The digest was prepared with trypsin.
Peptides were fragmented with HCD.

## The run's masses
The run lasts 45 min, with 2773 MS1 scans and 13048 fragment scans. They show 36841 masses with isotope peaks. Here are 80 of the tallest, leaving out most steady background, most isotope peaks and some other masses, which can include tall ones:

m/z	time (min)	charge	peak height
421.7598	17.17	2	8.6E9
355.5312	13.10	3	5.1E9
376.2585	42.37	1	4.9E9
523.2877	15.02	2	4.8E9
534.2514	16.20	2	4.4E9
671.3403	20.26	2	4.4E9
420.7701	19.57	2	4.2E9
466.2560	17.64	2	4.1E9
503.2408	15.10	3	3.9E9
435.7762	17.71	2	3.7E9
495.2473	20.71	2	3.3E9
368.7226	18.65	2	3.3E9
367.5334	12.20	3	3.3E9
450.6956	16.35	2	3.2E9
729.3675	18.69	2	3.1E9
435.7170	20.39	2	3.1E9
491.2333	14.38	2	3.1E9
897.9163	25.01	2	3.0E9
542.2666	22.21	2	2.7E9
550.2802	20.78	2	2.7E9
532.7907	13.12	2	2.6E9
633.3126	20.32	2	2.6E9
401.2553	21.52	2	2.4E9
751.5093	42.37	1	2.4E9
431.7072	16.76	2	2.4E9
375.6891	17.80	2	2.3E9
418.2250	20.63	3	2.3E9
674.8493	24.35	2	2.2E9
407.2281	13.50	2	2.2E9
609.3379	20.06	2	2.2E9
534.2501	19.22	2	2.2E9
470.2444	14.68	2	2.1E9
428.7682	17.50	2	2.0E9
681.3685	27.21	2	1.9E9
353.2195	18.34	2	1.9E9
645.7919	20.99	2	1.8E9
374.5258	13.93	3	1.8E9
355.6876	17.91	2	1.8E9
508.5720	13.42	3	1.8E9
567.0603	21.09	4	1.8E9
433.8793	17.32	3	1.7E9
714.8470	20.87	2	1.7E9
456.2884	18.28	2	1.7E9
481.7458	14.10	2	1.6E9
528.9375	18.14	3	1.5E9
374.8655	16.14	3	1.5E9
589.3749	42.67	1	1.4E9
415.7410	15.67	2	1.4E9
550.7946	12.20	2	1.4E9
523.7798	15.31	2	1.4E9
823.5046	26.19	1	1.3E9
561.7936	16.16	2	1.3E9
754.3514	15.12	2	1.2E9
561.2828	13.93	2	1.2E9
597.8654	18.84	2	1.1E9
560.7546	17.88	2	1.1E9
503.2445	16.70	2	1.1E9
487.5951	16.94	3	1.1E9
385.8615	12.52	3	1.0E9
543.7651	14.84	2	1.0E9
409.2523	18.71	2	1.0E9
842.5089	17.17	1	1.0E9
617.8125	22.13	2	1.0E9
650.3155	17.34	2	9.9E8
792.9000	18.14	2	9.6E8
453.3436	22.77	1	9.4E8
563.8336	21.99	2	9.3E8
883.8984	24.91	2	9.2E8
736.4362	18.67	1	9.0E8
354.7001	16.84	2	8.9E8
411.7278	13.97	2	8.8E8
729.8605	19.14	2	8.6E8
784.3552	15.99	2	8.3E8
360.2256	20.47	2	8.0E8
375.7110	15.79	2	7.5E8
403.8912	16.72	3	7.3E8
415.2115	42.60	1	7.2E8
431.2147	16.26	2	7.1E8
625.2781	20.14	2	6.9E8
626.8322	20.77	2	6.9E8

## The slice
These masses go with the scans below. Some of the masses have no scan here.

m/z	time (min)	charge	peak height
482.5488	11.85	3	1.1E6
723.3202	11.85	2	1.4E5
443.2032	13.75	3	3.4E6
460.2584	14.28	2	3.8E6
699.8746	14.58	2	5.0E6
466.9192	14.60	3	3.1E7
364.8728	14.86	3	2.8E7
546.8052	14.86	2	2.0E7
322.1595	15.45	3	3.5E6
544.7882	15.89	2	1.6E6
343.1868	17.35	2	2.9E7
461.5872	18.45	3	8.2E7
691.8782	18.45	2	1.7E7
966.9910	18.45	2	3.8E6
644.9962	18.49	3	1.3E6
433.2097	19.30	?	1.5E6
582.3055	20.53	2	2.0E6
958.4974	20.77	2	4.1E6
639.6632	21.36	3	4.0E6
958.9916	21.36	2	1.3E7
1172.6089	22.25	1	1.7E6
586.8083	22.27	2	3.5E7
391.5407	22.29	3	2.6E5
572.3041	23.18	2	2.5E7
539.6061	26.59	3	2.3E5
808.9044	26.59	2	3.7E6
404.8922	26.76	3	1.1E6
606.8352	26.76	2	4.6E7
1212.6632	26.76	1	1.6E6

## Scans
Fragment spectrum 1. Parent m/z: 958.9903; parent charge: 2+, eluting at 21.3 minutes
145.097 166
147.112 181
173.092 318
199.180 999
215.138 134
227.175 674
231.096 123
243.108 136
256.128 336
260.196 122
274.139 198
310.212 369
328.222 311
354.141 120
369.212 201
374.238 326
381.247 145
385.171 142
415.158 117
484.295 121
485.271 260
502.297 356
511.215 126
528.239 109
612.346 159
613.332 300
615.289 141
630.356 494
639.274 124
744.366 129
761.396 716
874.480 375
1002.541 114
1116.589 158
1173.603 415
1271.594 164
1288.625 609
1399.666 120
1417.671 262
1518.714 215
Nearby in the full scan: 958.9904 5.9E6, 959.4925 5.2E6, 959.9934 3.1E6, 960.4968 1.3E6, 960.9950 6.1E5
Annotated peaks: 145.10: int(TA-CO), 147.11: y1, 173.09: int(TA), 199.18: a2, 215.14: int(IT), 227.18: b2, 231.10: int(TE), 243.11: int(NQ), 256.13: int(TAT-H2O), 260.20: y2, 274.14: int(TAT), 310.21: b3-H2O, 328.22: b3, 374.24: y3, 381.25: b4-H2O, 415.16: int(N[Deamidated]GNQ), 485.27: y4-NH3, 502.30: y4, 613.33: y5-NH3, 630.36: y5, 761.40: y6, 874.48: y7, 1002.54: y8, 1116.59: y9, 1173.60: y10, 1271.59: y11-NH3, 1288.63: y11, 1399.67: y12-H2O, 1417.67: y12, 1518.71: y13
Peptide: LITATEN[Deamidated]GNQLMQQNIK (prob. 99%)

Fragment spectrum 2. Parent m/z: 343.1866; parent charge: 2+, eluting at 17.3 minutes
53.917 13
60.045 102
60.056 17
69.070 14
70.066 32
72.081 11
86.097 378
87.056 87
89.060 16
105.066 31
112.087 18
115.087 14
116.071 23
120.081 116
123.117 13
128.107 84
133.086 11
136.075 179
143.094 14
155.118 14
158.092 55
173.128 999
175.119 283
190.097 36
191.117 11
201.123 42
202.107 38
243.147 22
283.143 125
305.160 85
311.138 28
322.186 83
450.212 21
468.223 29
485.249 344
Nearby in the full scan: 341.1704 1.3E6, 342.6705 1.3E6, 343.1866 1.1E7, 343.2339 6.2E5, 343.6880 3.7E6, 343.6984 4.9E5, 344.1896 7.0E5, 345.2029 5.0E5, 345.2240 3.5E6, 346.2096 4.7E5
Annotated peaks: none made
Peptide: no confident match

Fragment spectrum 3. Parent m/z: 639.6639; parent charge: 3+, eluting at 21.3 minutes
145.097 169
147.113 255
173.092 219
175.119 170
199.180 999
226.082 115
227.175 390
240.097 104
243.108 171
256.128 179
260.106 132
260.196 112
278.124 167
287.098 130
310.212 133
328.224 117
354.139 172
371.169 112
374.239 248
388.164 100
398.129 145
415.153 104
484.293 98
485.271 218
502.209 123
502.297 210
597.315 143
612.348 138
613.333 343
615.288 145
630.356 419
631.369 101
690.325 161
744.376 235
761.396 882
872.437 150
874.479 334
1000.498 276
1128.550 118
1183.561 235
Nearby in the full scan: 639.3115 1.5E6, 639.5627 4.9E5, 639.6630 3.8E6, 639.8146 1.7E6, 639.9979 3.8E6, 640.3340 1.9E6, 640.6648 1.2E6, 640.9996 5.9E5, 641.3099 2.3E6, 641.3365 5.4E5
Same neutral mass as scan 1, at another charge and at about the same time. Shared peaks include that scan's b3, y1, y2, y3, y4, y5, y6 and y7.
Annotated peaks: 145.10: int(TA-CO), 147.11: y1, 173.09: int(TA), 199.18: a2, 227.18: b2, 243.11: int(NQ), 260.11: int(MQ), 260.20: y2, 287.10: int(N[Deamidated]GN), 310.21: b3-H2O, 328.22: b3, 371.17: int(QQN), 374.24: y3, 388.16: int(MQQ), 415.15: int(N[Deamidated]GNQ), 485.27: y4-NH3, 502.21: int(MQQN), 502.30: y4, 613.33: y5-NH3, 630.36: y5, 744.38: b7, 761.40: y6, 874.48: y7
Peptide: LITATEN[Deamidated]GNQLMQQNIK (prob. 90%)

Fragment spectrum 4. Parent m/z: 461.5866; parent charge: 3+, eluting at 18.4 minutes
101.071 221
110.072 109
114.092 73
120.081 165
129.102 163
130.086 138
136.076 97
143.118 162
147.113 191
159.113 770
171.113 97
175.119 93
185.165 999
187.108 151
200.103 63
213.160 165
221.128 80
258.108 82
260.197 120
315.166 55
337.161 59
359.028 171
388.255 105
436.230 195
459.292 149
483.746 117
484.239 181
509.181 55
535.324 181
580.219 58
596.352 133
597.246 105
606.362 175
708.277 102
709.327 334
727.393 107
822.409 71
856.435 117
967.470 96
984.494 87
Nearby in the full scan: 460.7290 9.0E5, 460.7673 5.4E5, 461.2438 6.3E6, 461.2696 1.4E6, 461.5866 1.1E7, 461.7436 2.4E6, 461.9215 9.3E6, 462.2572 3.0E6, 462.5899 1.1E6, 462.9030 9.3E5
Annotated peaks: 101.07: imm(Q), 110.07: imm(H), 129.10: y1-H2O, 130.09: y1-NH3, 147.11: y1, 159.11: int(SV-CO), 185.17: a2, 187.11: int(SV), 200.10: int(AQ), 213.16: b2, 258.11: int(QE), 260.20: y2, 315.17: int(SVQ), 337.16: int(HAQ), 388.26: y3, 459.29: y4, 483.75: y8-H2O++, 484.24: y8-NH3++, 596.35: y5, 727.39: y6, 856.44: y7, 967.47: y8-NH3, 984.49: y8
Peptide: VISVQEMHAQIK (prob. 99%)

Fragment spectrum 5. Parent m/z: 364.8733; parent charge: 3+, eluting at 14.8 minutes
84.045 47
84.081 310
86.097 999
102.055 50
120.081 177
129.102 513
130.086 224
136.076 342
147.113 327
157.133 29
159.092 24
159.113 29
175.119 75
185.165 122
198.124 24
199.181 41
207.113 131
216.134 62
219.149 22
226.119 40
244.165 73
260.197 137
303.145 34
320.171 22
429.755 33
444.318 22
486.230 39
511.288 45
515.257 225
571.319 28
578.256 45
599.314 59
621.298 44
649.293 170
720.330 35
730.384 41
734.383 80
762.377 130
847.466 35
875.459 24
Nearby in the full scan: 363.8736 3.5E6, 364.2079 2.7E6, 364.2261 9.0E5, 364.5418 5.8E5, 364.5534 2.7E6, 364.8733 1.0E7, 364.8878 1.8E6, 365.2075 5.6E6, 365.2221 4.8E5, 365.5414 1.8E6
Annotated peaks: 84.05: imm(E-H2O), 84.08: imm(K-NH3), 86.10: imm(L/I), 102.06: imm(E), 129.10: y1-H2O, 130.09: y1-NH3, 136.08: imm(Y), 147.11: y1, 207.11: a2, 260.20: y2, 320.17: int(YR), 429.76: y7++, 444.32: y4, 486.23: int(REEA), 511.29: y8++, 578.26: int(YREE), 621.30: a5, 649.29: b5, 720.33: b6
Peptide: AYREEAIIK (prob. 99%)

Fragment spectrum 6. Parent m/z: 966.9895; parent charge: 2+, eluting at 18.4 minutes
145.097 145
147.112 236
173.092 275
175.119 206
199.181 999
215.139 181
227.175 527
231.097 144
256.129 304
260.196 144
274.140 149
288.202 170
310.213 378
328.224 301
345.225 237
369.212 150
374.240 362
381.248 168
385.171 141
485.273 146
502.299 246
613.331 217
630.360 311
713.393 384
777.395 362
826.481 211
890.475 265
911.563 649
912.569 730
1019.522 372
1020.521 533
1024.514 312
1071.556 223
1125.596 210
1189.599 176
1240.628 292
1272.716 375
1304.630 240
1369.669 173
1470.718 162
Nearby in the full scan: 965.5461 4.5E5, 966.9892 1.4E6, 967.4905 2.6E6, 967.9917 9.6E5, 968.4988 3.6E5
Against scan 3, the neutral mass is about 15.99 Da heavier. Shared peaks include that scan's b2, b3, y1, y2, y3, y4 and y5. Moved by the same mass: scan 3's y6 to 777.40, y7 to 890.48.
Annotated peaks: 145.10: int(TA-CO), 147.11: y1, 173.09: int(TA), 199.18: a2, 215.14: int(IT), 227.18: b2, 231.10: int(TE), 256.13: int(TAT-H2O), 260.20: y2, 274.14: int(TAT), 310.21: b3-H2O, 328.22: b3, 374.24: y3, 381.25: b4-H2O, 485.27: y4-NH3, 502.30: y4, 613.33: y5-NH3, 630.36: y5, 713.39: y6-CH4SO, 777.40: y6, 826.48: y7-CH4SO, 890.48: y7, 1125.60: y10-CH4SO, 1189.60: y10, 1240.63: y11-CH4SO, 1304.63: y11, 1369.67: y12-CH4SO, 1470.72: y13-CH4SO
Peptide: LITATEN[Deamidated]GNQLM[Oxidation]QQNIK (prob. 98%)

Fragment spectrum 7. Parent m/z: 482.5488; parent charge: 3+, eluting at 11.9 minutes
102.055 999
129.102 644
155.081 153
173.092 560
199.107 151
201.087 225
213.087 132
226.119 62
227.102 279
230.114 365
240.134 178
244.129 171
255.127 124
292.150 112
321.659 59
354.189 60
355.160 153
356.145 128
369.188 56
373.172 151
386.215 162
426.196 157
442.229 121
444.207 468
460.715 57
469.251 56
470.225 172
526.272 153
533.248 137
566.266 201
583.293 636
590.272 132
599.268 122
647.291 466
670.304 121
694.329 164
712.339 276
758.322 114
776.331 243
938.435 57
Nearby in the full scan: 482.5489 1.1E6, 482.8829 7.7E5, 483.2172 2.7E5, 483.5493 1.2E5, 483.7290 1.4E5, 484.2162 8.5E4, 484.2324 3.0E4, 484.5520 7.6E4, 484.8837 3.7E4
Annotated peaks: 102.06: imm(E), 173.09: a2, 201.09: b2, 213.09: y2-NH3, 230.11: y2, 355.16: int(EKD-H2O), 356.15: int(PEE), 369.19: y3-NH3, 373.17: int(EKD), 386.22: y3, 426.20: b4-H2O, 444.21: b4, 469.25: y4-CH4SO, 470.23: int(EKDP), 526.27: y5-CH4SO, 533.25: y4, 583.29: y6-CH4SO, 590.27: y5, 647.29: y6, 670.30: b6, 712.34: y7-CH4SO, 758.32: y7-H2O, 776.33: y7, 938.44: y9-CH4SO
Peptide: AEKDPEEGGM[Oxidation]RPN (prob. 99%)

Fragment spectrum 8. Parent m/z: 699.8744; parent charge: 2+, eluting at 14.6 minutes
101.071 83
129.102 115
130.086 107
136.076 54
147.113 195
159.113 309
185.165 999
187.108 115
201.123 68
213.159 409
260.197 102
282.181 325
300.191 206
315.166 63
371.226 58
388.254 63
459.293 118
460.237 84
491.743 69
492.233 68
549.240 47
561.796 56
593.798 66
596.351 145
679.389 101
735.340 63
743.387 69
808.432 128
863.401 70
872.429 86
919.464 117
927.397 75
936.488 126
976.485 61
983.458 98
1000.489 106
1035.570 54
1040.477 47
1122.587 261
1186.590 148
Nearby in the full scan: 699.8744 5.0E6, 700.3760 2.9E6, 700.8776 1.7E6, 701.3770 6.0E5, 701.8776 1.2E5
Against scan 4, the neutral mass is about 16.00 Da heavier. Recurring here: that scan's b2, y1, y2, y3, y4 and y5. Moved by the same mass: that scan's y6 to 743.39, y7 to 872.43, y8 to 1000.49.
Annotated peaks: 101.07: imm(Q), 129.10: y1-H2O, 130.09: y1-NH3, 147.11: y1, 159.11: int(SV-CO), 185.17: a2, 187.11: int(SV), 201.12: int(IS), 213.16: b2, 260.20: y2, 282.18: b3-H2O, 300.19: b3, 315.17: int(SVQ), 371.23: y3-NH3, 388.25: y3, 459.29: y4, 491.74: y8-H2O++, 492.23: y8-NH3++, 561.80: y10-CH4SO++, 593.80: y10++, 596.35: y5, 679.39: y6-CH4SO, 743.39: y6, 808.43: y7-CH4SO, 872.43: y7, 936.49: y8-CH4SO, 983.46: y8-NH3, 1000.49: y8, 1122.59: y10-CH4SO, 1186.59: y10
Peptide: VISVQEM[Oxidation]HAQIK (prob. 99%)

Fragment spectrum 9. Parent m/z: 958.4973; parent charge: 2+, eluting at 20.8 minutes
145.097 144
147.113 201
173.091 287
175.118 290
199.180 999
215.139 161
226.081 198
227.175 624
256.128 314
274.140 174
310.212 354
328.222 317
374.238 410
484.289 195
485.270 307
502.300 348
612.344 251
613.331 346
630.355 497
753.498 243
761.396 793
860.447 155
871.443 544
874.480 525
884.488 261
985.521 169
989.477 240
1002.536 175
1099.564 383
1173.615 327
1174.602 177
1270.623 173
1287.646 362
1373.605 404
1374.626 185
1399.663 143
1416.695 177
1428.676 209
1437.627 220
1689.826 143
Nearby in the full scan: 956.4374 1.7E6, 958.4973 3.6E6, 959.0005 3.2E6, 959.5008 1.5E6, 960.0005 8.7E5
Against scan 1, the neutral mass is about 0.99 Da lighter. Shared peaks include scan 1's y1, y3, y4, y5, y6, y7, y8 and y10. Moved by the same mass: that scan's y11 to 1287.65, y12 to 1416.70.
Annotated peaks: 145.10: int(TA-CO), 147.11: y1, 173.09: int(TA), 199.18: a2, 215.14: int(IT), 227.18: b2, 256.13: int(TAT-H2O), 274.14: int(TAT), 310.21: b3-H2O, 328.22: b3, 374.24: y3, 484.29: y4-H2O, 485.27: y4-NH3, 502.30: y4, 613.33: y5-NH3, 630.36: y5, 761.40: y6, 874.48: y7, 985.52: y8-NH3, 1002.54: y8, 1099.56: y9-NH3, 1173.62: y10, 1270.62: y11-NH3, 1287.65: y11, 1399.66: y12-NH3, 1416.70: y12, 1689.83: y15
Peptide: LITATENGNQLMQQNIK (prob. 99%)

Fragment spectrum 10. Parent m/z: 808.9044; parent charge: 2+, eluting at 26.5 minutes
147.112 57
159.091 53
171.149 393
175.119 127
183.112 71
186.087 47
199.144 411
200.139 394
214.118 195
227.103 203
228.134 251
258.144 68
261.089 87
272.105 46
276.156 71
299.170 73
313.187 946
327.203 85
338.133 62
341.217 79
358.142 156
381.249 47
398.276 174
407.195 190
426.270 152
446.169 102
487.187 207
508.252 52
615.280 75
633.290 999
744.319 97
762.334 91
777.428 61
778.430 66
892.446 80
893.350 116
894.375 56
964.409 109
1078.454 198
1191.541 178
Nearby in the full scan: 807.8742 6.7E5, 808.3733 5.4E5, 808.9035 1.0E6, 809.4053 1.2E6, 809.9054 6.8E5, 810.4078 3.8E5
Annotated peaks: 147.11: y1, 171.15: a2, 186.09: int(NA), 199.14: b2, 200.14: int(NI-CO), 214.12: int(VN), 227.10: int(EP), 228.13: int(NI), 258.14: y2-H2O, 261.09: int(ME), 276.16: y2, 299.17: int(INA), 313.19: b3, 327.20: int(VNI), 341.22: int(NII), 358.14: int(MEP), 398.28: a4, 407.20: y3, 426.27: b4, 446.17: int(NAME), 487.19: int(MEPE), 615.28: y5-H2O, 633.29: y5, 744.32: y6-H2O, 762.33: y6, 964.41: y8, 1078.45: y9, 1191.54: y10
Peptide: VVNIINAMEPEMEK (prob. 99%)

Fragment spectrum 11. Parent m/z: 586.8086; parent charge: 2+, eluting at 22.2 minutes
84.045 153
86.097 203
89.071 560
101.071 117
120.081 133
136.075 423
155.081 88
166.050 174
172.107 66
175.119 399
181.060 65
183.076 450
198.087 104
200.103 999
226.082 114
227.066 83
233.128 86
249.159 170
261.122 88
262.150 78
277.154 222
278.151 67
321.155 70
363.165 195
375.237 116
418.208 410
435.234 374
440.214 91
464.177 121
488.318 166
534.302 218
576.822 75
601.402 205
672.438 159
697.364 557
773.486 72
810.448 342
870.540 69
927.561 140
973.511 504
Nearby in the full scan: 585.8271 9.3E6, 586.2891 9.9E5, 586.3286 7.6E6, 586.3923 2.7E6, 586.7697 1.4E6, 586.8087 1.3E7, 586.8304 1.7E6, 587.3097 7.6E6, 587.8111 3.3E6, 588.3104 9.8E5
Annotated peaks: 84.05: imm(Q-NH3), 86.10: imm(L/I), 101.07: imm(Q), 136.08: imm(Y), 172.11: a2, 175.12: y1, 183.08: b2-NH3, 200.10: b2, 233.13: int(PY-CO), 249.16: int(YL-CO), 261.12: int(PY), 277.15: int(YL), 321.16: y2-NH3, 363.17: b3, 418.21: y3-NH3, 435.23: y3, 440.21: int(YLY), 534.30: y4, 697.36: y5, 810.45: y6, 973.51: y7
Peptide: AQYLYVPYR (prob. 99%)
Apparently also in the isolation window: QDGPTALILSR, 2+, precursor 585.83. Ions: 262.15: y2, 488.32: y4, 601.40: y5, 672.44: y6, 773.49: y7, 870.54: y8, 927.56: y9

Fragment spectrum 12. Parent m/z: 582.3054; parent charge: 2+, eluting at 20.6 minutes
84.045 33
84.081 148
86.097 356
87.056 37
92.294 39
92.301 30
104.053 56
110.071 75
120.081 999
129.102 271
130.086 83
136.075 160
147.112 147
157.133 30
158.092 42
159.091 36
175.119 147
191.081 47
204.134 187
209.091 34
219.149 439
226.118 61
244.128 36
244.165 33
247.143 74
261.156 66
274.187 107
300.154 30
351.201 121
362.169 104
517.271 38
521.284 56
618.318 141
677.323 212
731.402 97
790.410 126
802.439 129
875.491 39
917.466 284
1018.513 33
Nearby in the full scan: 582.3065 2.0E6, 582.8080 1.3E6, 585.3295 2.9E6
Annotated peaks: 84.05: imm(E-H2O), 86.10: imm(L/I), 87.06: imm(N), 120.08: imm(F), 158.09: y1-NH3, 175.12: y1, 219.15: a2, 247.14: b2, 274.19: y2, 300.15: int(DAL), 362.17: b3, 517.27: y4, 618.32: y5, 731.40: y6, 802.44: y7, 917.47: y8
Peptide: FVDALTNEVR (prob. 99%)

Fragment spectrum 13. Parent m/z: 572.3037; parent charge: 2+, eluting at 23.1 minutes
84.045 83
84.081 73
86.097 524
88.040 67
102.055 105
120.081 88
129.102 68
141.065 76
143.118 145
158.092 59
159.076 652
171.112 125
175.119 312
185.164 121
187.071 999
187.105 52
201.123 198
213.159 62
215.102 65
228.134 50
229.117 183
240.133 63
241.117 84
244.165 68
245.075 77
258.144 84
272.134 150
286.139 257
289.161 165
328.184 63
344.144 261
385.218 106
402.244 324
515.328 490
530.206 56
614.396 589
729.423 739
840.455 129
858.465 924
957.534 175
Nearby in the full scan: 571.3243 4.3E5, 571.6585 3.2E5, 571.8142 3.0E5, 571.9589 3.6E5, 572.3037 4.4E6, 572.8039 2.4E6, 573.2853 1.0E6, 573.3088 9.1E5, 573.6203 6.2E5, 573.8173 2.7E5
Annotated peaks: 84.05: imm(E-H2O), 86.10: imm(L/I), 88.04: a1, 102.06: imm(E), 143.12: int(AV-CO), 158.09: y1-NH3, 159.08: a2, 171.11: int(AV), 175.12: y1, 185.16: int(VI-CO), 187.07: b2, 187.11: int(DV-CO), 201.12: int(VE-CO), 213.16: int(VI), 215.10: int(DV), 228.13: int(LN), 229.12: int(VE), 245.08: int(ED), 258.14: a3, 272.13: y2-NH3, 286.14: b3, 289.16: y2, 328.18: int(DVI), 344.14: int(VED), 385.22: y3-NH3, 402.24: y3, 515.33: y4, 530.21: b5, 614.40: y5, 729.42: y6, 840.46: y7-H2O, 858.47: y7, 957.53: y8
Peptide: DAVEDVILNR (prob. 80%) / EGVEDVILNR (prob. 5%)
The fragments do not clearly separate these candidates.

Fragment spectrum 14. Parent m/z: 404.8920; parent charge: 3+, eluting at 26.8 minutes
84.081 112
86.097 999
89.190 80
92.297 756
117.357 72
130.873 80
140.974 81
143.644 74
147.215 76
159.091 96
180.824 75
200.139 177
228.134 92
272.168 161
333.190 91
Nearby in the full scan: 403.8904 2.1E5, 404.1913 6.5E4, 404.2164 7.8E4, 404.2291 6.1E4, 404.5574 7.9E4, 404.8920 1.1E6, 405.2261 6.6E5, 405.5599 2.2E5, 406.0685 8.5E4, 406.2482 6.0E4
Annotated peaks: 84.08: imm(K-NH3), 86.10: imm(L/I), 159.09: imm(W), 200.14: a2, 228.13: b2, 272.17: y4++, 333.19: y2
Peptide: NIAEEIPIWK (prob. 90%)

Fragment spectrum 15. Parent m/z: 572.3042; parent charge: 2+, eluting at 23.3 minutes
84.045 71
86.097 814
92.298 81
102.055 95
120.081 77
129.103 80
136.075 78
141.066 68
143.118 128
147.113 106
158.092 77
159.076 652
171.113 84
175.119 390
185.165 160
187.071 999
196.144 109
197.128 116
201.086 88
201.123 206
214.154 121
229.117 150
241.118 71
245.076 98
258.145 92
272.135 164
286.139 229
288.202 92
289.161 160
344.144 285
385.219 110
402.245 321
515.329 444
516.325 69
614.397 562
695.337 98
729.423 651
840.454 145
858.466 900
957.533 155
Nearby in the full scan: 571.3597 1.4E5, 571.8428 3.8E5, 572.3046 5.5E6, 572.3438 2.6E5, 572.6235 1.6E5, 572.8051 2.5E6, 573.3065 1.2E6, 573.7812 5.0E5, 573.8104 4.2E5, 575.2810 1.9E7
Annotated peaks: 84.05: imm(E-H2O), 86.10: imm(L/I), 102.06: imm(E), 143.12: int(AV-CO), 158.09: y1-NH3, 159.08: a2, 171.11: int(AV), 175.12: y1, 187.07: b2, 201.12: int(VE-CO), 229.12: int(VE), 245.08: int(ED), 258.15: a3, 272.14: y2-NH3, 286.14: b3, 289.16: y2, 344.14: int(VED), 385.22: y3-NH3, 402.25: y3, 515.33: y4, 614.40: y5, 729.42: y6, 840.45: y7-H2O, 858.47: y7, 957.53: y8
Peptide: DAVEDVILNR (prob. 80%) / EGVEDVILNR (prob. 10%)
The fragments do not clearly separate these candidates.

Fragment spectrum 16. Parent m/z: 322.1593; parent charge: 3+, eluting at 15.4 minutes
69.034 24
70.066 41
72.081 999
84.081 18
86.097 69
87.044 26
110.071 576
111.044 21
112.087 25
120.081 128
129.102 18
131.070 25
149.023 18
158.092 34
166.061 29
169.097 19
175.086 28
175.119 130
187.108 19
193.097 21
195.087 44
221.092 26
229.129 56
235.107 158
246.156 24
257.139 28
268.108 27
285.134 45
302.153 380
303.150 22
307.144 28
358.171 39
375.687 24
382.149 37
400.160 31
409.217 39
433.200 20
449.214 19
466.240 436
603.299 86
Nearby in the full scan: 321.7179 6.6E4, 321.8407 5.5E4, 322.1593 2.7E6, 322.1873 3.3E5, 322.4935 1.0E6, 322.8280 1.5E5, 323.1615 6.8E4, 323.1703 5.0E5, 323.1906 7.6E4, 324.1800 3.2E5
Annotated peaks: 72.08: imm(V), 110.07: imm(H), 112.09: imm(R-NH3), 120.08: imm(F), 158.09: y1-NH3, 175.12: y1, 187.11: a2, 193.10: int(GY-CO), 195.09: int(HG), 221.09: int(GY), 229.13: y2-NH3, 235.11: int(YA), 246.16: y2, 257.14: int(FH-CO), 285.13: int(FH), 302.15: y5++, 375.69: y6++, 400.16: int(DFH), 409.22: y3, 433.20: y7++, 449.21: y4-NH3, 466.24: y4, 603.30: y5
Peptide: VDFHGYAR (prob. 99%)

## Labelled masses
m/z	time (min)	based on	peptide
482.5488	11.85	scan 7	AEKDPEEGGM[Oxidation]RPN
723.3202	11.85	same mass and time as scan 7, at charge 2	AEKDPEEGGM[Oxidation]RPN
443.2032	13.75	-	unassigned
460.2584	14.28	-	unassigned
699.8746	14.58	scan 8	VISVQEM[Oxidation]HAQIK
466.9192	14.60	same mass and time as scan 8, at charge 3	VISVQEM[Oxidation]HAQIK
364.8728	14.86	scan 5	AYREEAIIK
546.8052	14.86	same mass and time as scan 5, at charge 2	AYREEAIIK
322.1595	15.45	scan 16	VDFHGYAR
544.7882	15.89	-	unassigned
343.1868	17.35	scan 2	unassigned
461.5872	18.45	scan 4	VISVQEMHAQIK
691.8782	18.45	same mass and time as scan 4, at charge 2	VISVQEMHAQIK
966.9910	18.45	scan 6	LITATEN[Deamidated]GNQLM[Oxidation]QQNIK
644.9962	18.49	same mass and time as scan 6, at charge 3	LITATEN[Deamidated]GNQLM[Oxidation]QQNIK
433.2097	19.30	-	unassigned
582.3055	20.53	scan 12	FVDALTNEVR
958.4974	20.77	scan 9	LITATENGNQLMQQNIK
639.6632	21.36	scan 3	LITATEN[Deamidated]GNQLMQQNIK
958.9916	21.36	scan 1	LITATEN[Deamidated]GNQLMQQNIK
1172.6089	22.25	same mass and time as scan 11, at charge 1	AQYLYVPYR
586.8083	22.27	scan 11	AQYLYVPYR
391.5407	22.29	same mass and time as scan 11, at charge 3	AQYLYVPYR
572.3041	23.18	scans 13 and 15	DAVEDVILNR (uncertain)
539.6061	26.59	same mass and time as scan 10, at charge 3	VVNIINAMEPEMEK
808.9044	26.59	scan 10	VVNIINAMEPEMEK
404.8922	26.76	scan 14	NIAEEIPIWK
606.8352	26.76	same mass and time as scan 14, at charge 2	NIAEEIPIWK
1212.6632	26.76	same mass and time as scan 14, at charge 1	NIAEEIPIWK